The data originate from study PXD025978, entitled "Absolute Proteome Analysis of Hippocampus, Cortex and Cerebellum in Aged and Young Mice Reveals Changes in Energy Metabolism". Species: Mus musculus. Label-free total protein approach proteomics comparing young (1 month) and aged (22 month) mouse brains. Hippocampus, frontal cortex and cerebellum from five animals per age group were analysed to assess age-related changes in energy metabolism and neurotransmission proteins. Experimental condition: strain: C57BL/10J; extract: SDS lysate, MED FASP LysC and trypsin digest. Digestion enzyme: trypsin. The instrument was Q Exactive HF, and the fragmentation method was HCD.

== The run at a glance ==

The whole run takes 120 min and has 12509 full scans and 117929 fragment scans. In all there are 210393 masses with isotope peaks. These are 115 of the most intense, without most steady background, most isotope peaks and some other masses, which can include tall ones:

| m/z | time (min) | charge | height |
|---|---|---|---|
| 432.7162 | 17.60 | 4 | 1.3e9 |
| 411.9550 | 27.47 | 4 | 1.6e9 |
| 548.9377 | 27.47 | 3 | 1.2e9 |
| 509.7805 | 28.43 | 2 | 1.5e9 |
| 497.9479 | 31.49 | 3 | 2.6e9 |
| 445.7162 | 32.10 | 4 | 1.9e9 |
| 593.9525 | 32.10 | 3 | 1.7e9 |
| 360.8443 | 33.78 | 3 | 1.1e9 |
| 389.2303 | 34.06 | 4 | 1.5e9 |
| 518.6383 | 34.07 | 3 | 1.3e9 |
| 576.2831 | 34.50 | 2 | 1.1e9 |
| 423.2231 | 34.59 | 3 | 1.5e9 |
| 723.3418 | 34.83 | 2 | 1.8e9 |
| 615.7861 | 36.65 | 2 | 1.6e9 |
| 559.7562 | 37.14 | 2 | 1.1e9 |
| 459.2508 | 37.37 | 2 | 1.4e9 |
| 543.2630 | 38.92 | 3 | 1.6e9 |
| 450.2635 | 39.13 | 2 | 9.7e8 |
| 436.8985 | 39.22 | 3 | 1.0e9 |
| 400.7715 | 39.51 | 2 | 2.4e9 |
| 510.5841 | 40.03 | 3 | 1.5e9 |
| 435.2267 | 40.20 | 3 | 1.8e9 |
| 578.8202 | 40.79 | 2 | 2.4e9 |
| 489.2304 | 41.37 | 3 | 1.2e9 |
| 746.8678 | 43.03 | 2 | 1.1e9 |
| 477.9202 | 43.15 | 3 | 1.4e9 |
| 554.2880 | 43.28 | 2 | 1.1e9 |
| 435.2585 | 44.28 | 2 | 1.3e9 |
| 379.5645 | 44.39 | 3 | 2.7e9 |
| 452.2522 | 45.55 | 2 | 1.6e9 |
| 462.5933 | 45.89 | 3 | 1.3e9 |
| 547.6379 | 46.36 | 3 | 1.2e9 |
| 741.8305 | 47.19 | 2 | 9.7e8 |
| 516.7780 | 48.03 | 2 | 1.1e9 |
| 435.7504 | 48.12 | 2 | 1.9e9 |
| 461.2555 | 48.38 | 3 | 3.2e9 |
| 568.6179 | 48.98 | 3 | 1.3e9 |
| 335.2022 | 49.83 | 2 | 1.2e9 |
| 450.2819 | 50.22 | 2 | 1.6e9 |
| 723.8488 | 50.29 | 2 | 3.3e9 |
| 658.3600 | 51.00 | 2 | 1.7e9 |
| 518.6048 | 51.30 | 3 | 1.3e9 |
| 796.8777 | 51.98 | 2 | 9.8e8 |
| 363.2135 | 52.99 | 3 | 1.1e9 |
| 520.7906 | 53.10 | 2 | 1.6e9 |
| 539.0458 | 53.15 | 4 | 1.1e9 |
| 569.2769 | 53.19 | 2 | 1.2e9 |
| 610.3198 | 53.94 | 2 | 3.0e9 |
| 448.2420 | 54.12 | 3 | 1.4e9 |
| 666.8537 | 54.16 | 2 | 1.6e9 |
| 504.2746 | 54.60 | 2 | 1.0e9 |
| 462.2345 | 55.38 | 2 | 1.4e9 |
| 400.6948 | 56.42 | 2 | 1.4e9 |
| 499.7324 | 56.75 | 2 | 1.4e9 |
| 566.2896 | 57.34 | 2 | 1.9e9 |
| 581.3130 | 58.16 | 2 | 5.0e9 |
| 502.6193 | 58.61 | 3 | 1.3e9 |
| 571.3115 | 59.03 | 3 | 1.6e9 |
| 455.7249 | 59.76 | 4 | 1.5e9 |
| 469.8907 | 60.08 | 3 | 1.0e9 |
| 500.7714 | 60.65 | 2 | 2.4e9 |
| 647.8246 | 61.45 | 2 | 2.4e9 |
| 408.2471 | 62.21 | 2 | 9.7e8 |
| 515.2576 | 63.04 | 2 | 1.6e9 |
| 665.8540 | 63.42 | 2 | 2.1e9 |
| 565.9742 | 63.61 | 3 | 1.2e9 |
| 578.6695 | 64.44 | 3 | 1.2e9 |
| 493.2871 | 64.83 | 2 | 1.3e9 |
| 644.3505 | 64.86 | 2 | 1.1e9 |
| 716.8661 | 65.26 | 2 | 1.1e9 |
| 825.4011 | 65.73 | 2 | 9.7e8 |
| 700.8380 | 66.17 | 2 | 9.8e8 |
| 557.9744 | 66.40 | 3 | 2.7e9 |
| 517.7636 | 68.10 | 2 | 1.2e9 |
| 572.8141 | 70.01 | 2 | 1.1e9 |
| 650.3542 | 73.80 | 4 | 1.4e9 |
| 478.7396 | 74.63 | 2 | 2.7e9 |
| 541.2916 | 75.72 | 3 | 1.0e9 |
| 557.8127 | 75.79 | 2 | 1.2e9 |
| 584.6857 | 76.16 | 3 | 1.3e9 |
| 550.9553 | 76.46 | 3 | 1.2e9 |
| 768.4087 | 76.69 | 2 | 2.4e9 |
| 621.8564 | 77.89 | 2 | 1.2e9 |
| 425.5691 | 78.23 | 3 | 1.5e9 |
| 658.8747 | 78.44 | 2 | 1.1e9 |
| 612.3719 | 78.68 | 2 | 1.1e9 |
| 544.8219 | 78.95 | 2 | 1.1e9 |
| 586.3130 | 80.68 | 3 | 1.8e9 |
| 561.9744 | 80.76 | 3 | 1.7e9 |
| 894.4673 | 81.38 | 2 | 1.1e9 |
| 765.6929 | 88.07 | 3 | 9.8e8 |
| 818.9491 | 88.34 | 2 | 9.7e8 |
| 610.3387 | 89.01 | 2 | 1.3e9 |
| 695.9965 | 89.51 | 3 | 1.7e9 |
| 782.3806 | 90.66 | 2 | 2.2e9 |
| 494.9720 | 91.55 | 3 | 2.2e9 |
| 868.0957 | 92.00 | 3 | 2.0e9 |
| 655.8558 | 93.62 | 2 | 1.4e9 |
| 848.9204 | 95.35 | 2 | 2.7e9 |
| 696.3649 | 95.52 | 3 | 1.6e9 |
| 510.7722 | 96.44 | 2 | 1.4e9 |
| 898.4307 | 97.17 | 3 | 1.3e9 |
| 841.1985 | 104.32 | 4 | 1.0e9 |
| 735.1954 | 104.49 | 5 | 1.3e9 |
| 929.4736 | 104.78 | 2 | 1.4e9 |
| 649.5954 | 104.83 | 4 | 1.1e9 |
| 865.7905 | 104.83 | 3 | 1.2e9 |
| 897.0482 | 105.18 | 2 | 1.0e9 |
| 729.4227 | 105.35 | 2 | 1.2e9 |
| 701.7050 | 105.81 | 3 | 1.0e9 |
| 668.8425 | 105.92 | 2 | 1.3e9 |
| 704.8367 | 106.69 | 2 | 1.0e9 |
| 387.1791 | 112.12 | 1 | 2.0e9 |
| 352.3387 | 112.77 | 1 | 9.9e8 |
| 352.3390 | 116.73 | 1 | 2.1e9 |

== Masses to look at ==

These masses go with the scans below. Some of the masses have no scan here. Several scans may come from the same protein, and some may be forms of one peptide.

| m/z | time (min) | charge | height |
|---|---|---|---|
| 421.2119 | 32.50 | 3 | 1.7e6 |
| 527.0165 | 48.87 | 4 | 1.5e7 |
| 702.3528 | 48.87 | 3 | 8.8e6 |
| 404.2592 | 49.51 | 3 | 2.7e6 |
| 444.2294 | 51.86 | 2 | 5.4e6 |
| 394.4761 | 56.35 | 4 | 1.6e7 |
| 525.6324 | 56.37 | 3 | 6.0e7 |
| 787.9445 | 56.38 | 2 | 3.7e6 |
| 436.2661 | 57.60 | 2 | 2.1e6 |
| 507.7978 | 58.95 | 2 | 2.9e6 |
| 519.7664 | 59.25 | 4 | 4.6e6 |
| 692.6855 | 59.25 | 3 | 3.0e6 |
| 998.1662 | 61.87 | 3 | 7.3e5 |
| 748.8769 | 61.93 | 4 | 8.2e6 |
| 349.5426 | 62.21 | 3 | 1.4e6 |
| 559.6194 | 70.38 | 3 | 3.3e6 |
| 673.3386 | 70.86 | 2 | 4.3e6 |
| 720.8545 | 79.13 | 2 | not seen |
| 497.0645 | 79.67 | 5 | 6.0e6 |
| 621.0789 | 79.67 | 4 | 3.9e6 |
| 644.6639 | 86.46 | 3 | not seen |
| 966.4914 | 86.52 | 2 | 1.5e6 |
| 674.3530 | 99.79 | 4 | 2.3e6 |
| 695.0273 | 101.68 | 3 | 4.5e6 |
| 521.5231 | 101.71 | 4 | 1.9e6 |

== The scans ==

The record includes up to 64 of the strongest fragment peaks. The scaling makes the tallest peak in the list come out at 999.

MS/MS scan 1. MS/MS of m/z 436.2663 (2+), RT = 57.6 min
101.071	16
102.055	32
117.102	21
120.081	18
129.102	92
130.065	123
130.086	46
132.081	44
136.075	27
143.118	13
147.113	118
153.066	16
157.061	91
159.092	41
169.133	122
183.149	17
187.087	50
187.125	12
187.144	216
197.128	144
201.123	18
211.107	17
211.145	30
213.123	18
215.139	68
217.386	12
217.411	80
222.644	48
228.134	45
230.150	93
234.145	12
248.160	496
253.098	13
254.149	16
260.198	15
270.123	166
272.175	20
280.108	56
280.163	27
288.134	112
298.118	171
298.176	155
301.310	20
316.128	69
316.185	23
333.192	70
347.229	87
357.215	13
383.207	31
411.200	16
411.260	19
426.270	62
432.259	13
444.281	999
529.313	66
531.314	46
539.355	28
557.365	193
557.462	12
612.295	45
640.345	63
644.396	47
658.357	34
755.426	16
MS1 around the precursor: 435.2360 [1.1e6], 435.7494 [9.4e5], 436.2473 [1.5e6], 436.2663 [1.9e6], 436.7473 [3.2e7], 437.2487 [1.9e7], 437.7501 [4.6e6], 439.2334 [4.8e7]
Matches: {"VQLPSLSK": "60%", "VQLSPLSK": "25%"}
Protein: Sorting nexin-25 (Snx25, Q3ZT31), if the peptide is right
Fragment annotation, taking the likeliest candidate: immonium Q (101.071), y_1-H2O (129.102), y_1-NH3 (130.086), y_1 (147.113), b_2-NH3 (211.107), b_2 (228.134), y_2 (234.145), y_3 (347.229), y_5 (531.314), y_6 (644.396), y_7-NH3 (755.426)

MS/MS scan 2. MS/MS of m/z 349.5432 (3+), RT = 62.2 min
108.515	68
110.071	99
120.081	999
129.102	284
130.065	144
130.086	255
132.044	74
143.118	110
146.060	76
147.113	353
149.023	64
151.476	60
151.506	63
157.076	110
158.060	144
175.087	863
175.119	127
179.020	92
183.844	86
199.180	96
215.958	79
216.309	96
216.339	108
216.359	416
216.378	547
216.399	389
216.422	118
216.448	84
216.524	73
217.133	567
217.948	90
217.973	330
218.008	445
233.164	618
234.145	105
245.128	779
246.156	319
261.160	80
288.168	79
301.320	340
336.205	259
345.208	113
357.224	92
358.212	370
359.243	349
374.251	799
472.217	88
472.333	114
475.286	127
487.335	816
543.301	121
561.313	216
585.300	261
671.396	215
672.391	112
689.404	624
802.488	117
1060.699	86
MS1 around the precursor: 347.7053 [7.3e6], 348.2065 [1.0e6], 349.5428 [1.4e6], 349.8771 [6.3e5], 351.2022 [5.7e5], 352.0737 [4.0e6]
Matches: {"MLLKWLSR": "95%"}
Protein: Vomeronasal 2, receptor 76 (Vmn2r76, E9Q3F5)
Fragment annotation: y_1 (175.119), a_2 (217.133), b_2 (245.128), y_5-H2O++ (336.205), y_5++ (345.208), y_3-H2O (357.224), b_3 (358.212), y_4-H2O (543.301), y_4 (561.313), y_5-H2O (671.396), b_5 (672.391), y_5 (689.404), y_6 (802.488)

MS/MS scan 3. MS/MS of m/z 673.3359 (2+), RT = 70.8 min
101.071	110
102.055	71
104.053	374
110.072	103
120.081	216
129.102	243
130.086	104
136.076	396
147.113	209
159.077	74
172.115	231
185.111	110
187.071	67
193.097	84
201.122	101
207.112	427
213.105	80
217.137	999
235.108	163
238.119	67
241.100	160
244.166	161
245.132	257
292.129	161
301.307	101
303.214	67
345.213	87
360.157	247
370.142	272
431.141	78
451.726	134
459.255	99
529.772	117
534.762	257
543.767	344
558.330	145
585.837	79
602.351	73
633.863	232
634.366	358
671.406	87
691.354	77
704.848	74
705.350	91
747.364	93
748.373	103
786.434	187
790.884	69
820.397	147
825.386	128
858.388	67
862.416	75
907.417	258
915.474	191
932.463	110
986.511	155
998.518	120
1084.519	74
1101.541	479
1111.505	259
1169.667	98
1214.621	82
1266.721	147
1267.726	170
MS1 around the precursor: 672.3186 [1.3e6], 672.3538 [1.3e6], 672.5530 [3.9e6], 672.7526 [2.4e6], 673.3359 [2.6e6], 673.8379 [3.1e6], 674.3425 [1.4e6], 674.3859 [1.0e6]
Matches: {"MLDAEDIVNTPK": "99%"}
Protein: Alpha-actinin-2 (Actn2, Q9JI91) (or a close relative)
Fragment annotation: immonium E (102.055), immonium M (104.053), y_1-H2O (129.102), y_1-NH3 (130.086), y_1 (147.113), a_2 (217.137), y_2 (244.166), b_2 (245.132), y_3 (345.213), b_3 (360.157), internal DAED (431.141), y_4 (459.255), y_5 (558.330), y_6 (671.406), y_7 (786.434), y_8 (915.474), y_9 (986.511), y_10 (1101.541), y_11 (1214.621)

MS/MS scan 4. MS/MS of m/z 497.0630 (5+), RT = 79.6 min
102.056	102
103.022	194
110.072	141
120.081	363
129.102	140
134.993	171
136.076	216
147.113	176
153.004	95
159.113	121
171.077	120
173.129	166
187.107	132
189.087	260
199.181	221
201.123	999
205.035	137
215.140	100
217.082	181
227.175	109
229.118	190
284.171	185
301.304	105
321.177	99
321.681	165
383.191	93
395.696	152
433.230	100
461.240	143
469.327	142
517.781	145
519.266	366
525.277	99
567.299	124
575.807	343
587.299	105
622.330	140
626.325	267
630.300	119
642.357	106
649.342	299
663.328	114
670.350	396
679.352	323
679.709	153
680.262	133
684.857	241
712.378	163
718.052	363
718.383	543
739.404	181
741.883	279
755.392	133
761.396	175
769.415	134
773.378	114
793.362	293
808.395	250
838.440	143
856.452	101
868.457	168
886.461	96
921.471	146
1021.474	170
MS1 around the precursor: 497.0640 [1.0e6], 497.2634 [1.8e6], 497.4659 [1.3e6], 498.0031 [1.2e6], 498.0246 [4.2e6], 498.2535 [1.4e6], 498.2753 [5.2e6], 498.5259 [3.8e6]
Matches: {"ISEDLRATLNAFLHRTGQHSSK": "99%"}
Protein: ATPase family AAA domain-containing protein 3A (Atad3a, Q925I1)
Fragment annotation: immonium E (102.056), immonium H (110.072), immonium F (120.081), y_1-H2O (129.102), y_1 (147.113), a_2 (173.129), b_2 (201.123), y_3 (321.177), y_11+++ (433.230), y_9++ (519.266), y_10-NH3++ (567.299), y_10++ (575.807), y_11++ (649.342), y_18+++ (679.709), y_12++ (684.857), y_19+++ (718.052), y_19+++ M+1 (718.383), y_13++ (741.883), b_8-H2O (868.457), b_8 (886.461)

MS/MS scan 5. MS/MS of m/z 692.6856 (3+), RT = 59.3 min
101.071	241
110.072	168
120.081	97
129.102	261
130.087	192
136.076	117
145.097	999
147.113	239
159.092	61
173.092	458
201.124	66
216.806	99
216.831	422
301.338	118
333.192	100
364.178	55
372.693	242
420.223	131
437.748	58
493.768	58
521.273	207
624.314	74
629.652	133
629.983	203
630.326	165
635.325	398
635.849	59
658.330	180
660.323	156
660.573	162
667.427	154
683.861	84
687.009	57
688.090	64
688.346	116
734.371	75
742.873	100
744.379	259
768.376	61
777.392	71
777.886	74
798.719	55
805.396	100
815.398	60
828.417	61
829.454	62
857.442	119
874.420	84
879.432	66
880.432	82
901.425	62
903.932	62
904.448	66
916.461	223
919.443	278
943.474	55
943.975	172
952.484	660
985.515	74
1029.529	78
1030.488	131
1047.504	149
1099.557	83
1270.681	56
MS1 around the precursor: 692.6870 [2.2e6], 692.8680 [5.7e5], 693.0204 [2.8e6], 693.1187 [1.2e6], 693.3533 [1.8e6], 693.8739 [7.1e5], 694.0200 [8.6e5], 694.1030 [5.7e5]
Matches: {"TAPYRNVNIQNFHTSWK": "99%"}
Protein: Alpha-actinin-2 (Actn2, Q9JI91)
Fragment annotation: immonium Q (101.071), immonium H (110.072), immonium F (120.081), y_1-H2O (129.102), y_1-NH3 (130.087), immonium Y (136.076), a_2 (145.097), y_1 (147.113), immonium W (159.092), b_2 (173.092), y_2 (333.192), y_3 (420.223), y_4 (521.273), y_15+++ (635.325), y_5 (658.330), precursor-NH3+++ (687.009), y_12++ (744.379), y_6 (805.396), y_7-H2O (901.425), b_8 (916.461), y_7 (919.443), y_15-H2O++ (943.474), y_15-NH3++ (943.975), y_15++ (952.484), y_8-NH3 (1030.488), y_8 (1047.504)

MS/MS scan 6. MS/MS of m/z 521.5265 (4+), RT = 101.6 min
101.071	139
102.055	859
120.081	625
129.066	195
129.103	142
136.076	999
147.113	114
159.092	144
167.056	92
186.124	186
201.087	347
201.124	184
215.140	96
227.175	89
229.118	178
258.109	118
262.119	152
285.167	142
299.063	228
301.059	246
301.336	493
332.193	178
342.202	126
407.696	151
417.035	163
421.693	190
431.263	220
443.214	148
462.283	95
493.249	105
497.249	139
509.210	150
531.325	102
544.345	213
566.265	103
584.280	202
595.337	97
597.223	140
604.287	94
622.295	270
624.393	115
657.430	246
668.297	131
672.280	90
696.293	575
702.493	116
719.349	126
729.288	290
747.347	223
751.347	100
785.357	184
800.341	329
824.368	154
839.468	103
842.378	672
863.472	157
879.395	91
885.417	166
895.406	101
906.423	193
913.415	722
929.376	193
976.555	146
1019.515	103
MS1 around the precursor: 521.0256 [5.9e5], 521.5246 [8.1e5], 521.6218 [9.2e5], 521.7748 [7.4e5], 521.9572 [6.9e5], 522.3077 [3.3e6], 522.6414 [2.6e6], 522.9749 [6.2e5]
Matches: {"RQPDSYFNVLNAFLDRK": "90%"}
Protein: Cysteine protease ATG4B (Atg4b, Q8BGE6)
Fragment annotation: immonium Q (101.071), immonium F (120.081), y_1-H2O (129.103), immonium Y (136.076), y_1 (147.113), b_2 (285.167), b_4 (497.249), y_4 (531.325), b_5-H2O (566.265), b_5 (584.280), y_10++ (595.337), a_6 (719.349), b_6 (747.347), y_7 (863.472), y_8 (976.555)

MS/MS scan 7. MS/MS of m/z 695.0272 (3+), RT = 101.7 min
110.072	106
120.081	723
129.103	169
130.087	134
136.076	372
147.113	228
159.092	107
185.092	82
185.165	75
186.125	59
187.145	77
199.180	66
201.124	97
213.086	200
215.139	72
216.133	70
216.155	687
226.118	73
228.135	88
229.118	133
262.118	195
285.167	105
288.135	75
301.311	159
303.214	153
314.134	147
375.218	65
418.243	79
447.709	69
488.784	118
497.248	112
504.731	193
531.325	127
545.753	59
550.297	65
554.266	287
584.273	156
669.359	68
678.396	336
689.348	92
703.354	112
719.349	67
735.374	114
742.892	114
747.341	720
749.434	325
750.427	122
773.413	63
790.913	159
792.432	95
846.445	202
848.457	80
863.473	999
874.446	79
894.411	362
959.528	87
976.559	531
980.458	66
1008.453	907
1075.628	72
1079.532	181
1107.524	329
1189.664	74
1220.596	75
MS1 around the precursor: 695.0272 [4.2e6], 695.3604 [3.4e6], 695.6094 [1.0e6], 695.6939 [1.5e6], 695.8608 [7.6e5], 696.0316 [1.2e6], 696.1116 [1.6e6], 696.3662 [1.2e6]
Same neutral mass as scan 6, in a different charge state and at about the same time. The peaks in common include that scan's b_2, b_4, b_5, b_6, y_1, y_4, y_7 and y_8.
Matches: {"RQPDSYFNVLNAFLDRK": "99%"}
Protein: Cysteine protease ATG4B (Atg4b, Q8BGE6)
Fragment annotation: immonium F (120.081), y_1-H2O (129.103), y_1-NH3 (130.087), immonium Y (136.076), y_1 (147.113), internal PD-CO (185.092), internal LD-CO (201.124), internal PD (213.086), internal QP (226.118), internal LN (228.135), internal LD (229.118), internal FN (262.118), b_2 (285.167), y_2 (303.214), y_6++ (375.218), y_3 (418.243), b_7++ (447.709), y_8++ (488.784), b_4 (497.248), b_8++ (504.731), y_4 (531.325), b_9-NH3++ (545.753), b_9++ (554.266), b_5 (584.273), y_5 (678.396), precursor-NH3+++ (689.348), b_12++ (703.354), a_6 (719.349), b_6 (747.341), y_6 (749.434), y_7-NH3 (846.445), y_7 (863.473), b_7 (894.411), y_8-NH3 (959.528), y_8 (976.559), a_8 (980.458), b_8 (1008.453), y_9 (1075.628), a_9 (1079.532), b_9 (1107.524), y_10 (1189.664), b_10 (1220.596)

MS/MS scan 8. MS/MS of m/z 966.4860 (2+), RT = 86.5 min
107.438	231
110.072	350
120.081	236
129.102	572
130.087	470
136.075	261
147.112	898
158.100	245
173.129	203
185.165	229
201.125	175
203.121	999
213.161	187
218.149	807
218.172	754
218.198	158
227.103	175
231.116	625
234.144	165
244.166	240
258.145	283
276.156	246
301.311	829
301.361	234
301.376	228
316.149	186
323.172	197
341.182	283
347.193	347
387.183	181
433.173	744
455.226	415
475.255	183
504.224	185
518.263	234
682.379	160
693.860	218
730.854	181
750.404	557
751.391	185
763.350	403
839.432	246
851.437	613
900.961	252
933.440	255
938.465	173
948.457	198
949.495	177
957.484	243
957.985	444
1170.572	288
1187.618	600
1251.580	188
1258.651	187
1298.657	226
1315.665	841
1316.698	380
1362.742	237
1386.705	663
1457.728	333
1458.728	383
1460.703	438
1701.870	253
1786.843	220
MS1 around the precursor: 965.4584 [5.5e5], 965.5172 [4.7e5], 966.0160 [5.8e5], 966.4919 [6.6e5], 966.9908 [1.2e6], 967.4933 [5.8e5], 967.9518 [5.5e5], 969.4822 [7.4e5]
Matches: {"MVSDIAGAWQRLEQAEK": "99%"}
Protein: Alpha-actinin-2 (Actn2, Q9JI91)
Fragment annotation: y_1-H2O (129.102), y_1-NH3 (130.087), y_1 (147.112), a_2 (203.121), b_2 (231.116), y_2-H2O (258.145), y_2 (276.156), internal SDI (316.149), y_3 (347.193), b_4 (433.173), y_4 (475.255), y_12++ (693.860), y_13++ (750.404), y_15++ (851.437), y_16++ (900.961), precursor-H2O++ (957.484), precursor-NH3++ (957.985), y_9-NH3 (1170.572), y_9 (1187.618), y_10 (1258.651), y_11-NH3 (1298.657), y_11 (1315.665), y_12 (1386.705), b_13 (1457.728), b_13 M+1 (1458.728), y_15 (1701.870)

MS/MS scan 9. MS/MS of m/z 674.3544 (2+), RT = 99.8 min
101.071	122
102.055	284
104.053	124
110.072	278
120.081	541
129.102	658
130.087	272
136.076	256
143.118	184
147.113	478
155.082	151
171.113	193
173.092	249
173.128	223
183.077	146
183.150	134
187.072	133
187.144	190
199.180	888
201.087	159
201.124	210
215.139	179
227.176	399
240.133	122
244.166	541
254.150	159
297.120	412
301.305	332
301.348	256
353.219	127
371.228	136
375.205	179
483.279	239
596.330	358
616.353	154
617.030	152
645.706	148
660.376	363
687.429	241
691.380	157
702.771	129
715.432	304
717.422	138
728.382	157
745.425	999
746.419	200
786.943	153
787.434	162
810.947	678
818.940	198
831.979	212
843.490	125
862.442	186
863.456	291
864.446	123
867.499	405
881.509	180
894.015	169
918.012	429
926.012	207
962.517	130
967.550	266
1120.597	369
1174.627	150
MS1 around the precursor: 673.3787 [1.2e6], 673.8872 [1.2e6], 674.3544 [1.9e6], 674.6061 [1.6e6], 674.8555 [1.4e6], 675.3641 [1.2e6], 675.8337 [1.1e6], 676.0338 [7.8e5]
Matches: unknown

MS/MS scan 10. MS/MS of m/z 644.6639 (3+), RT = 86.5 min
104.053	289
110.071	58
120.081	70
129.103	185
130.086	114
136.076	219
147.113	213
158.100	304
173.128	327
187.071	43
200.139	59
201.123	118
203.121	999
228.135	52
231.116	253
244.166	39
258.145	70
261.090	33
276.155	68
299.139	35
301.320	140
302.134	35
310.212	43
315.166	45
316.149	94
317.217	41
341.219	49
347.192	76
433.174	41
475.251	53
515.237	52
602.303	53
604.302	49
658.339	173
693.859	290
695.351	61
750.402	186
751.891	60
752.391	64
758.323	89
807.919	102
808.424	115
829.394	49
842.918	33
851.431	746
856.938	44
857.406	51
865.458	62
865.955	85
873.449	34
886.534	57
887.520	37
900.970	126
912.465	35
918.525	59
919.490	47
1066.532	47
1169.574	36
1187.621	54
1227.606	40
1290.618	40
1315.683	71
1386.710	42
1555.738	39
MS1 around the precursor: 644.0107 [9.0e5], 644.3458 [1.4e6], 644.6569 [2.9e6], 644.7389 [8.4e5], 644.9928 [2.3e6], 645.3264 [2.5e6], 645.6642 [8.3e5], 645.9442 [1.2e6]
Same neutral mass as scan 8, in a different charge state and at about the same time. Shared peaks include scan 8's y_4, y_9, y_11, y_12, y_12++, y_13++, y_15++ and y_16++.
Matches: {"MVSDIAGAWQRLEQAEK": "90%"}
Protein: Alpha-actinin-2 (Actn2, Q9JI91)
Fragment annotation: immonium M (104.053), y_1-H2O (129.103), y_1-NH3 (130.086), y_1 (147.113), a_2 (203.121), b_2 (231.116), y_2-H2O (258.145), y_2 (276.155), internal VSD (302.134), internal SDI (316.149), y_3 (347.192), b_4 (433.174), y_4 (475.251), y_5 (604.302), y_11++ (658.339), y_12++ (693.859), y_13++ (750.402), y_14++ (807.919), y_14++ M+1 (808.424), y_15-NH3++ (842.918), y_15++ (851.431), y_16++ (900.970), y_9 (1187.621), y_11 (1315.683), y_12 (1386.710)

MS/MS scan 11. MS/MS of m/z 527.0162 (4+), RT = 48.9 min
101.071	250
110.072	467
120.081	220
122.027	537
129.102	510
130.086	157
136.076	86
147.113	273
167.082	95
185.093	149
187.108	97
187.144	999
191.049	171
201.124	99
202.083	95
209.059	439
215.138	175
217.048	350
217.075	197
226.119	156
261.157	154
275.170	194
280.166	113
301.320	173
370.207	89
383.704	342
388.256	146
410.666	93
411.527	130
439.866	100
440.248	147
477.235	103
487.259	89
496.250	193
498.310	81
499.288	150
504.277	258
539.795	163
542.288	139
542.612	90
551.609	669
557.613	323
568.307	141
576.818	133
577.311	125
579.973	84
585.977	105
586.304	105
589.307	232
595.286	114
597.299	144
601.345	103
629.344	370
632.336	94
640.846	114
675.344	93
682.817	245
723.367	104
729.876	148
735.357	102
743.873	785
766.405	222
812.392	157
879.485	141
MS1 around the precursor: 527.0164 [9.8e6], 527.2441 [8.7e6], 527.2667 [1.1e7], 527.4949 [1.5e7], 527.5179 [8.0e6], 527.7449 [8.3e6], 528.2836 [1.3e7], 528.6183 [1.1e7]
Matches: {"VERPDSQTNKPPHPSLLSC": "90%"}
Protein: ATPase family AAA domain-containing protein 3A (Atad3a, Q925I1)
Fragment annotation: immonium Q (101.071), immonium H (110.072), y_1 (122.027), y_2-H2O (191.049), a_2 (201.124), y_2 (209.059), b_13+++ (496.250), y_10++ (539.795), b_15+++ (557.613), b_5 (597.299), internal PPHPSL (629.344), b_12++ (675.344), b_13-NH3++ (735.357), b_13++ (743.873), b_7 (812.392)

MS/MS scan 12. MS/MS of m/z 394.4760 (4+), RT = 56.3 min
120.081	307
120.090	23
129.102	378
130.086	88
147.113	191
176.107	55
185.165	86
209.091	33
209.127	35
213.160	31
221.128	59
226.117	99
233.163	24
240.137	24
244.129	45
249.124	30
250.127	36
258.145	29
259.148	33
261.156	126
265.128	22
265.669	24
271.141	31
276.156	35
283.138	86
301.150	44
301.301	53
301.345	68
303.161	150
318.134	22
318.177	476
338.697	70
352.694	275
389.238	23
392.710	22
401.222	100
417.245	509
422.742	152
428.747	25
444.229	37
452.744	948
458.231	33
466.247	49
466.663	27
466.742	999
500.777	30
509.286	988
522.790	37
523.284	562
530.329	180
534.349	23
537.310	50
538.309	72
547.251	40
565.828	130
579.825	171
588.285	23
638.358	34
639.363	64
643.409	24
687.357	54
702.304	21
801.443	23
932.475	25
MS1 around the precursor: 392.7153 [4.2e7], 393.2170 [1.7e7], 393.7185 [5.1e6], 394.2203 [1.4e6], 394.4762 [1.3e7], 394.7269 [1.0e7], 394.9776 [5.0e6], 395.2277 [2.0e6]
Matches: {"RYERVPMILVGNK": "99%"}
Protein: Ras-related protein Rap-2b (Rap2b, P61226)
Fragment annotation: y_1-H2O (129.102), y_1-NH3 (130.086), y_1 (147.113), internal LV-CO (185.165), y_4++ (209.127), internal LV (213.160), y_2-NH3 (244.129), y_2 (261.156), y_5++ (265.669), internal VGN (271.141), y_3-NH3 (301.150), b_4++ (303.161), y_3 (318.177), b_5++ (352.694), b_6-NH3++ (392.710), b_6++ (401.222), y_4 (417.245), b_7-NH3++ (458.231), b_7++ (466.742), b_8++ (523.284), y_5 (530.329), b_9++ (579.825), b_4-NH3 (588.285), y_6 (643.409), b_5-NH3 (687.357), b_6 (801.443), b_7 (932.475)

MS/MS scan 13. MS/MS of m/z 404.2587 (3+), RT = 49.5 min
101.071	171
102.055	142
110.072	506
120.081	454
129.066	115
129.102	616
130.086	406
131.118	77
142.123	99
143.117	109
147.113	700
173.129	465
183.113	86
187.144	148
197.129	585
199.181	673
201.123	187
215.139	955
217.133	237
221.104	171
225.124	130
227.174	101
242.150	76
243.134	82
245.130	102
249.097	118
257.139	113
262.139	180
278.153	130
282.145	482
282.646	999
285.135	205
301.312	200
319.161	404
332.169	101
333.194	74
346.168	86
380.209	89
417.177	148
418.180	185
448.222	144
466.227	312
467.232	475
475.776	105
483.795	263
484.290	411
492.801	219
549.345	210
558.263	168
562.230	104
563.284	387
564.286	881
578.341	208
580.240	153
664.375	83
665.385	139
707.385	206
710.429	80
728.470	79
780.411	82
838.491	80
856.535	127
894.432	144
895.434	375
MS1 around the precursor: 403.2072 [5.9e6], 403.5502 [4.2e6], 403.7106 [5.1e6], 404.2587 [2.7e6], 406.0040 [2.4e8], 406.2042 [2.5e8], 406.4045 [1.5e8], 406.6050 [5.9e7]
Matches: {"LLQQIRLAQK": "99%"}
Protein: Uncharacterized protein C11orf98 homolog (Q9D937)
Fragment annotation: immonium Q (101.071), y_1-H2O (129.102), y_1-NH3 (130.086), y_1 (147.113), a_2 (199.181), b_2 (227.174), y_8-NH3++ (484.290), y_8++ (492.801), y_9++ (549.345), y_6 (728.470), y_7 (856.535)

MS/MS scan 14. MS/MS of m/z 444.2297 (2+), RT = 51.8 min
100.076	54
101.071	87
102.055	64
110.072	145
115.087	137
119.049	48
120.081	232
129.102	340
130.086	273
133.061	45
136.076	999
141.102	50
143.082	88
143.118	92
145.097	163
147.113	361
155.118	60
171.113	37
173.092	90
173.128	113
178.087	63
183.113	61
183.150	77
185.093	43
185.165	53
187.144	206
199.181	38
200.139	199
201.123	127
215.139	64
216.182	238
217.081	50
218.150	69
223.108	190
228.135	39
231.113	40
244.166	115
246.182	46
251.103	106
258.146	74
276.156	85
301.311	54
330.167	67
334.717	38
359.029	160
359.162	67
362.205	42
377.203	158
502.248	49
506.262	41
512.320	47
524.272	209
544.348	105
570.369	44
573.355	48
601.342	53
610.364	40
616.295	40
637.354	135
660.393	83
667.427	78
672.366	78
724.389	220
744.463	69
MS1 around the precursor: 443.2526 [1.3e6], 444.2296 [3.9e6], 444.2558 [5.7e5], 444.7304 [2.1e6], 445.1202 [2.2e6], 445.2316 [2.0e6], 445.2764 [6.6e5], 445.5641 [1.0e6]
Matches: {"YSIFTEK": "99%"}
Protein: Cysteine protease ATG4B (Atg4b, Q8BGE6)
Fragment annotation: immonium E (102.055), immonium F (120.081), y_1-H2O (129.102), y_1-NH3 (130.086), immonium Y (136.076), y_1 (147.113), internal SI-CO (173.128), internal SI-H2O (183.113), internal SI (201.123), a_2 (223.108), b_2 (251.103), y_2-H2O (258.146), y_2 (276.156), internal IFT (362.205), y_3 (377.203), y_4-H2O (506.262), y_4 (524.272), y_5 (637.354), y_6 (724.389)

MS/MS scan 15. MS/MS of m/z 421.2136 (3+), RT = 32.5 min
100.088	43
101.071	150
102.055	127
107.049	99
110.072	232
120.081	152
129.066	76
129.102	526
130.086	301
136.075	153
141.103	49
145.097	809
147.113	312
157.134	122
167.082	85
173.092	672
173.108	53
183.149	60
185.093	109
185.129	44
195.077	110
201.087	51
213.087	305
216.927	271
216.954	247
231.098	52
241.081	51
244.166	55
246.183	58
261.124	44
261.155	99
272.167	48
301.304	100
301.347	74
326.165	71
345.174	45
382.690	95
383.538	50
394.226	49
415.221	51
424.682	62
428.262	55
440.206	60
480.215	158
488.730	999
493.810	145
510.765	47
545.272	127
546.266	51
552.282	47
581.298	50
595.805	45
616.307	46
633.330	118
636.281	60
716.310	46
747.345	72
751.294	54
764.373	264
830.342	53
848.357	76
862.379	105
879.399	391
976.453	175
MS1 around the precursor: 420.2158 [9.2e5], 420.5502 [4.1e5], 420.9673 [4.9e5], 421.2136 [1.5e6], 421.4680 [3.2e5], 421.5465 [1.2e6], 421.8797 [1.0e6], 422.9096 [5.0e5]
Matches: {"TALPDMSRENK": "99%"}
Protein: Cadherin-9 (Cdh9, P70407)
Fragment annotation: immonium E (102.055), y_1-H2O (129.102), y_1-NH3 (130.086), a_2 (145.097), y_1 (147.113), internal AL-CO (157.134), b_2 (173.092), internal PD-CO (185.093), internal AL (185.129), internal PD (213.087), y_2 (261.155), y_6++ (382.690), y_7++ (440.206), y_8-NH3++ (480.215), y_8++ (488.730), y_9++ (545.272), y_5-NH3 (616.307), y_5 (633.330), y_6-NH3 (747.345), y_6 (764.373), y_7-NH3 (862.379), y_7 (879.399), y_8 (976.453)

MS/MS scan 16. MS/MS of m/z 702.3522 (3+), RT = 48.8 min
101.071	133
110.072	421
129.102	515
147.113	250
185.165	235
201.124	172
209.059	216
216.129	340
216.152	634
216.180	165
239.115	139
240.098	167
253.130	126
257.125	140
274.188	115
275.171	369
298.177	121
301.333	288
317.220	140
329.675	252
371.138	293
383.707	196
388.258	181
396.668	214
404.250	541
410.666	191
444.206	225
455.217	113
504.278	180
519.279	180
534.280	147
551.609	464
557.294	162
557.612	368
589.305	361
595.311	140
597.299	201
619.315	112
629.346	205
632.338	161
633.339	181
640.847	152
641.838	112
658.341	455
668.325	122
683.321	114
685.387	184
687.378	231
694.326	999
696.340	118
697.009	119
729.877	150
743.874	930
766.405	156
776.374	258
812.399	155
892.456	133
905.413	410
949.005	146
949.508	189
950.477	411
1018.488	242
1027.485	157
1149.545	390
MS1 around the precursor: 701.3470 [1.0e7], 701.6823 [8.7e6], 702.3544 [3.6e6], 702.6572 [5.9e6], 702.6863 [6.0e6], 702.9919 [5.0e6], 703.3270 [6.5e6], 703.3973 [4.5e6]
The same neutral mass as scan 11, at another charge and at about the same time. The peaks in common include that scan's b_5, b_7, b_13++ and y_2.
Matches: {"VERPDSQTNKPPHPSLLSC": "90%"}
Protein: ATPase family AAA domain-containing protein 3A (Atad3a, Q925I1)
Fragment annotation: immonium Q (101.071), immonium H (110.072), a_2 (201.124), y_2 (209.059), b_5 (597.299), y_6 (619.315), precursor-H2O+++ (696.340), b_13++ (743.874), b_7 (812.399), b_16++ (892.456), b_17++ (949.005), b_17++ M+1 (949.508), y_9 (950.477), b_9 (1027.485)

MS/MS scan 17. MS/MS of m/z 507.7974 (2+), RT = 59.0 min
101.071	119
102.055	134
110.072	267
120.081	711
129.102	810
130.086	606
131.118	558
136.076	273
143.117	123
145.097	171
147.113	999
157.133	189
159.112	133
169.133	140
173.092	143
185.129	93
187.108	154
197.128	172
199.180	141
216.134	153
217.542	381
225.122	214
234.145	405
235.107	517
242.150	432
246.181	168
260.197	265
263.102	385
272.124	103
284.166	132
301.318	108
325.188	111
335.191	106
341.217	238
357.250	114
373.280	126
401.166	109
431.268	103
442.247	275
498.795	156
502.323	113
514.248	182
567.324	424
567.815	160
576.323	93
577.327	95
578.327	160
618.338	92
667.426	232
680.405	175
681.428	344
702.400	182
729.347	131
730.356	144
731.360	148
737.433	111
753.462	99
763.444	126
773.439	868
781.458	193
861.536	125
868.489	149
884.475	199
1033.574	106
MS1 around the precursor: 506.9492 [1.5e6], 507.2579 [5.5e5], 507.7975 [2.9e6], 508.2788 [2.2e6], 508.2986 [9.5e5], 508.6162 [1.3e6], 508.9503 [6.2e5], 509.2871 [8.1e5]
Matches: {"LQAAEELLK": "99%"}
Protein: Laminin subunit alpha-1 (Lama1, P19137)
Fragment annotation: immonium Q (101.071), immonium E (102.055), y_1-H2O (129.102), y_1-NH3 (130.086), y_1 (147.113), b_2-NH3 (225.122), b_2 (242.150), y_2 (260.197), internal AAE (272.124), y_3 (373.280), internal AAEE (401.166), y_8-H2O++ (442.247), y_4 (502.323), y_6 (702.400), y_7 (773.439), y_8-NH3 (884.475)

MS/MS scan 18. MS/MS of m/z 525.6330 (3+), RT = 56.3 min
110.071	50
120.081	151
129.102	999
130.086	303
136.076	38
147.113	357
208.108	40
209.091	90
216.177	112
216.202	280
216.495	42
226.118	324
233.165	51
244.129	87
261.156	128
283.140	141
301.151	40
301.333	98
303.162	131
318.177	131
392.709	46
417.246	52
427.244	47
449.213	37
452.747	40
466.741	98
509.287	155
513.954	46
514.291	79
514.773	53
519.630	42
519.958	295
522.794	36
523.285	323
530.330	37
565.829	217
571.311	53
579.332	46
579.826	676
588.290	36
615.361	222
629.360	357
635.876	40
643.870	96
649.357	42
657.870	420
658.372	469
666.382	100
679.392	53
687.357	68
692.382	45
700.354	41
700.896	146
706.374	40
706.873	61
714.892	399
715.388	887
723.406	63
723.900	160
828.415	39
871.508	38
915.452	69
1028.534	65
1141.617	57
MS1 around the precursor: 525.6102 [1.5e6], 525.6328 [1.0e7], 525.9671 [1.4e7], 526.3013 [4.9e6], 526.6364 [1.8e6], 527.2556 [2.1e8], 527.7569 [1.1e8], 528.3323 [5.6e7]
Same neutral mass as scan 12, at another charge and at about the same time. The peaks in common include that scan's b_7++, b_8++, b_9++, y_1, y_2, y_3, y_4 and y_5.
Matches: {"RYERVPMILVGNK": "99%"}
Protein: Ras-related protein Rap-2b (Rap2b, P61226)
Fragment annotation: y_1-H2O (129.102), y_1-NH3 (130.086), immonium Y (136.076), y_1 (147.113), y_2-NH3 (244.129), y_2 (261.156), y_3-NH3 (301.151), b_4++ (303.162), y_3 (318.177), b_6-NH3++ (392.709), y_4 (417.246), b_3 (449.213), b_7++ (466.741), b_8-NH3++ (514.773), precursor-H2O+++ (519.630), precursor-NH3+++ (519.958), b_8++ (523.285), y_5 (530.330), b_9-NH3++ (571.311), b_9++ (579.826), b_4-NH3 (588.290), b_10++ (629.360), b_11-NH3++ (649.357), b_11++ (657.870), b_11++ M+1 (658.372), b_5-NH3 (687.357), y_12-H2O++ (700.896), b_12-NH3++ (706.374), b_12-NH3++ M+1 (706.873), b_12++ (714.892), y_8 (871.508), b_7-NH3 (915.452), b_8-NH3 (1028.534), b_9-NH3 (1141.617)

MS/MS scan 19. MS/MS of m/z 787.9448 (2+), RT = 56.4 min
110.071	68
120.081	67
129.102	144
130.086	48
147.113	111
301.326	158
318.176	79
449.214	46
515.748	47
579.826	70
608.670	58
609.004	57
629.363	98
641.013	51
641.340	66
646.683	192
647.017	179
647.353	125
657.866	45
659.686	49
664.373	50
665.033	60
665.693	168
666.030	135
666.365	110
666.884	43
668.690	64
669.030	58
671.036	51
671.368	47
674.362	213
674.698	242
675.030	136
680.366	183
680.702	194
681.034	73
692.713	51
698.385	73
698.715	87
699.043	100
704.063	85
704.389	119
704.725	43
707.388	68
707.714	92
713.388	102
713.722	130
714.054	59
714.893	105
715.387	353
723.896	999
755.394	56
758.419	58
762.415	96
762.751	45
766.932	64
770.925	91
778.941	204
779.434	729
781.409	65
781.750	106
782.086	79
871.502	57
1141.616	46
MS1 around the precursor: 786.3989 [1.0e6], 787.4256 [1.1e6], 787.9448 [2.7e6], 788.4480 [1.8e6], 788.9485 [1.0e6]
Same neutral mass as scan 12, in a different charge state and at about the same time. Shared peaks include scan 12's b_9++, y_1 and y_3.
Matches: {"RYERVPMILVGNK": "99%"}
Protein: Ras-related protein Rap-2b (Rap2b, P61226)
Fragment annotation: y_1-H2O (129.102), y_1-NH3 (130.086), y_1 (147.113), y_3 (318.176), b_3 (449.214), b_9++ (579.826), b_10++ (629.363), b_11++ (657.866), b_5 (704.389), b_12++ (714.893), precursor-H2O++ (778.941), precursor-NH3++ (779.434), y_8 (871.502), b_9-NH3 (1141.616)

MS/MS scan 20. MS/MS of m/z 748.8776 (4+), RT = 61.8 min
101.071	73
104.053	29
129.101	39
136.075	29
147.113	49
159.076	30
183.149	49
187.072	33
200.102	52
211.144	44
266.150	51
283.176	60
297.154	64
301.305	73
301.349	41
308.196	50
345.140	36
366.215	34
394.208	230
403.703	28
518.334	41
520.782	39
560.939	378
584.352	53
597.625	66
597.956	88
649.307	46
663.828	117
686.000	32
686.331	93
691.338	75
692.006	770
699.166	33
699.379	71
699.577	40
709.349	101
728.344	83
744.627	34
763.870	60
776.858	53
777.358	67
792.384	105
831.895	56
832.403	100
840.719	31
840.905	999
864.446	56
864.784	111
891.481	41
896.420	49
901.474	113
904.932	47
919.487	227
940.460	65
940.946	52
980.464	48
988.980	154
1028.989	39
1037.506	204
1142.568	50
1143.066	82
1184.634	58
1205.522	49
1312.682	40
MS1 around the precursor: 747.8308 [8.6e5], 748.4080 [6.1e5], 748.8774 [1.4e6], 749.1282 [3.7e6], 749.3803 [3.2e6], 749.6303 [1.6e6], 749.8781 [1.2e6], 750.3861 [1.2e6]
Matches: {"GEGTGPPLPLPPAQPGAEGGGDRGAGDRPSPK": "99%"}
Protein: ATPase family AAA domain-containing protein 3A (Atad3a, Q925I1)
Fragment annotation: immonium Q (101.071), y_1-H2O (129.101), y_1 (147.113), a_2 (159.076), internal PL-CO (183.149), b_2 (187.072), internal AQ (200.102), internal PL (211.144), internal PPA (266.150), internal PAQ (297.154), internal PPL (308.196), b_4 (345.140), internal PPAQ (394.208), internal PPLPL (518.334), y_10++ (520.782), y_18+++ (560.939), y_5 (584.352), y_14++ (663.828), b_8-H2O (691.338), y_22+++ (692.006), y_6 (699.379), b_8 (709.349), y_15++ (728.344), precursor-NH3++++ (744.627), y_16++ (763.870), y_17++ (792.384), y_18-H2O++ (831.895), y_18-NH3++ (832.403), y_18++ (840.905), y_27+++ (864.446), y_27+++ M+1 (864.784), y_19-NH3++ (896.420), b_10-H2O (901.474), y_19++ (904.932), b_10 (919.487), y_20++ (940.460), y_21-NH3++ (980.464), y_21++ (988.980), y_22-NH3++ (1028.989), y_22++ (1037.506), y_24++ (1142.568), y_24++ M+1 (1143.066), b_13 (1184.634), b_14 (1312.682)

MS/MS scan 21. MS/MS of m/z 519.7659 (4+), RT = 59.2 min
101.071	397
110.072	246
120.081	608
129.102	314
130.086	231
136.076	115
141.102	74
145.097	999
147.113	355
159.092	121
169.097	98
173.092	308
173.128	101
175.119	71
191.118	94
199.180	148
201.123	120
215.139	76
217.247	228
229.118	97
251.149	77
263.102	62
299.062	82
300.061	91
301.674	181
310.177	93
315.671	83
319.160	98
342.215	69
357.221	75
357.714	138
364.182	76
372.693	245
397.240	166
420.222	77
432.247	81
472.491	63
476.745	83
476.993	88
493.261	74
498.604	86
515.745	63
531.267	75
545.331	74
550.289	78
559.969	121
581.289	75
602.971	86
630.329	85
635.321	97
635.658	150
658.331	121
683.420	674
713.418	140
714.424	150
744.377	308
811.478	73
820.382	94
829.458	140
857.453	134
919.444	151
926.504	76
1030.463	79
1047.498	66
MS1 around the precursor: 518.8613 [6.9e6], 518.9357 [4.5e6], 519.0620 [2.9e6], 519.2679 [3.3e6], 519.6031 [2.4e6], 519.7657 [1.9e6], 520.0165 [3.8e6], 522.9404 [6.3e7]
Same neutral mass as scan 5, in a different charge state and at about the same time. The peaks in common include that scan's b_2, y_1, y_3, y_5, y_7, y_8, y_12++ and y_15+++.
Matches: {"TAPYRNVNIQNFHTSWK": "99%"}
Protein: Alpha-actinin-2 (Actn2, Q9JI91)
Fragment annotation: immonium Q (101.071), immonium H (110.072), immonium F (120.081), y_1-H2O (129.102), y_1-NH3 (130.086), immonium Y (136.076), internal AP-CO (141.102), a_2 (145.097), y_1 (147.113), immonium W (159.092), internal AP (169.097), b_2 (173.092), y_3 (420.222), y_15++++ (476.745), y_15++++ M+1 (476.993), y_8-NH3++ (515.745), internal PYRN (531.267), y_14+++ (602.971), y_15+++ (635.321), y_15+++ M+1 (635.658), y_5 (658.331), y_12++ (744.377), y_7 (919.444), y_8-NH3 (1030.463), y_8 (1047.498)

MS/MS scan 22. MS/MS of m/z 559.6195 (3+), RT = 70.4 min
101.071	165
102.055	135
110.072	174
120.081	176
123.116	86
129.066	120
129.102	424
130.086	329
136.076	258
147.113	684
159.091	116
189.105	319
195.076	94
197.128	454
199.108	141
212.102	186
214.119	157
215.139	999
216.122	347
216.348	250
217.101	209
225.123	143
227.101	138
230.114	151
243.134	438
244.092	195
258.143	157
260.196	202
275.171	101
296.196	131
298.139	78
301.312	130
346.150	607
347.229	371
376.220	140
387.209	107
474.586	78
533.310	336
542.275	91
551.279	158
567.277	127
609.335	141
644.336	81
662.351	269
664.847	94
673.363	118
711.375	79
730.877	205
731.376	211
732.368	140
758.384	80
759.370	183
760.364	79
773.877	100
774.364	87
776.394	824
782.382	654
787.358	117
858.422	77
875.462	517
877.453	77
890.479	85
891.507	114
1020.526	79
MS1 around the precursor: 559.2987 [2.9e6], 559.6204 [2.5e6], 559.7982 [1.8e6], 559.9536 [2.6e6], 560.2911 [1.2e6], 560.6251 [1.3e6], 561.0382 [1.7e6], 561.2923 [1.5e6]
Matches: {"ICDQWDRLGTLTQK": "99%"}
Protein: Alpha-actinin-2 (Actn2, Q9JI91)
Fragment annotation: immonium Q (101.071), y_1-H2O (129.102), y_1-NH3 (130.086), y_1 (147.113), immonium W (159.091), a_2 (189.105), b_2 (217.101), y_2-NH3 (258.143), y_2 (275.171), y_3 (376.220), y_10++ (609.335), y_11-NH3++ (664.847), y_11++ (673.363), y_12++ (730.877), y_12++ M+1 (731.376), y_13++ (782.382)
Likely also present: ELVNEWSLK (2+, m/z 559.30): b_2 (243.134), y_2 (260.196), y_3 (347.229), y_4 (533.310), y_5 (662.351), y_6 (776.394), y_7 (875.462)

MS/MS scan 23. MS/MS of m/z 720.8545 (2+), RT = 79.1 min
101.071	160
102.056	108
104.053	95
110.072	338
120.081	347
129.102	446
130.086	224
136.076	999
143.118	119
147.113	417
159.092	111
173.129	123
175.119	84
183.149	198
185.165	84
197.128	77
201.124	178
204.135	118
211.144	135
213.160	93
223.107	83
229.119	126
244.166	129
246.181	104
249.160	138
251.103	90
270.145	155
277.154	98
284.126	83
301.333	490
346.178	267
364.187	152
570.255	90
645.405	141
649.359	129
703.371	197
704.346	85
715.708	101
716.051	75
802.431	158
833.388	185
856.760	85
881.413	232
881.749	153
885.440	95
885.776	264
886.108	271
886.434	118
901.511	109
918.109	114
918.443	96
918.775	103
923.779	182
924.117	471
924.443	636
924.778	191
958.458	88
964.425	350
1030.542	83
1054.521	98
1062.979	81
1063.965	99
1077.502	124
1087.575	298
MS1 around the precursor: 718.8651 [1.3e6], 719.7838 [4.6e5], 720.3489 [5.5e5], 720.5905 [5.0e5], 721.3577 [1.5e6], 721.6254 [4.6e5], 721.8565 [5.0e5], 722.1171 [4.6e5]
Matches: {"LSYLMEVDEDVK": "90%"}
Protein: Cadherin-9 (Cdh9, P70407)
Fragment annotation: immonium E (102.056), immonium M (104.053), y_1-H2O (129.102), y_1-NH3 (130.086), immonium Y (136.076), y_1 (147.113), a_2 (173.129), b_2 (201.124), y_2 (246.181), b_3-H2O (346.178), b_3 (364.187), y_6 (704.346), y_7 (833.388), y_8 (964.425), y_9 (1077.502)

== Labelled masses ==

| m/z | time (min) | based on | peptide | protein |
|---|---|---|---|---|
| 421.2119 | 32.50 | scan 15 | TALPDMSRENK | Cdh9 |
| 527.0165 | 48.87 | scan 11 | VERPDSQTNKPPHPSLLSC | Atad3a |
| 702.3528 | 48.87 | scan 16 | VERPDSQTNKPPHPSLLSC | Atad3a |
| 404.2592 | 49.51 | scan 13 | LLQQIRLAQK | Uncharacterized protein C11orf98 homolog (Q9D937) |
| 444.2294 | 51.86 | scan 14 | YSIFTEK | Atg4b |
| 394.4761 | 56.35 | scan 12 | RYERVPMILVGNK | Rap2b |
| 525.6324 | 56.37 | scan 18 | RYERVPMILVGNK | Rap2b |
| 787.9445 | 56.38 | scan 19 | RYERVPMILVGNK | Rap2b |
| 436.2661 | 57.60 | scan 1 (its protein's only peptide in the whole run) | VQLPSLSK (uncertain) | Snx25, if the peptide is right (rests on one peptide) |
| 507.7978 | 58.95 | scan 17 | LQAAEELLK | Lama1 |
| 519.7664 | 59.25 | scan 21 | TAPYRNVNIQNFHTSWK | Actn2 |
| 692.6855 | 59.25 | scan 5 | TAPYRNVNIQNFHTSWK | Actn2 |
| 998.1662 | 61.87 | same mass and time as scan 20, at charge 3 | GEGTGPPLPLPPAQPGAEGGGDRGAGDRPSPK | Atad3a |
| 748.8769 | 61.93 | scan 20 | GEGTGPPLPLPPAQPGAEGGGDRGAGDRPSPK | Atad3a |
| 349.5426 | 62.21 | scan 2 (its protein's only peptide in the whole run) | MLLKWLSR | Vmn2r76 (rests on one peptide) |
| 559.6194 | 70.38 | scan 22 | ICDQWDRLGTLTQK | Actn2 |
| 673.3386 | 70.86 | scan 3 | MLDAEDIVNTPK | Actn2 (or a close relative) |
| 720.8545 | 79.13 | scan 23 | LSYLMEVDEDVK | Cdh9 |
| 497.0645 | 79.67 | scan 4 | ISEDLRATLNAFLHRTGQHSSK | Atad3a |
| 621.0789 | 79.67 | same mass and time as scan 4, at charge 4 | ISEDLRATLNAFLHRTGQHSSK | Atad3a |
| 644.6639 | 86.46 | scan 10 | MVSDIAGAWQRLEQAEK | Actn2 |
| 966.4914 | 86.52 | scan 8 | MVSDIAGAWQRLEQAEK | Actn2 |
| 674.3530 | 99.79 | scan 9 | no label | - |
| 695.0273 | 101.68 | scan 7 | RQPDSYFNVLNAFLDRK | Atg4b |
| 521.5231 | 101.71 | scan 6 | RQPDSYFNVLNAFLDRK | Atg4b |

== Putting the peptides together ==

- Scans 3, 5, 8, 10, 21 and 22: 4 peptides of Alpha-actinin-2 (Actn2, Q9JI91). These scans cover residues 165-181, 228-239, 367-383 and 486-499 of its 894 residues. 1 of the peptides could also come from a close relative.
- Scans 4, 11, 16 and 20: 3 peptides of ATPase family AAA domain-containing protein 3A (Atad3a, Q925I1). These scans cover residues 12-43, 424-445 and 573-591 of its 591 residues.
- Scans 6, 7 and 14: 2 peptides of Cysteine protease ATG4B (Atg4b, Q8BGE6). These scans cover residues 33-39 and 103-119 of its 393 residues.
- Scans 15 and 23: 2 peptides of Cadherin-9 (Cdh9, P70407). These scans cover residues 218-228 and 385-396 of its 786 residues.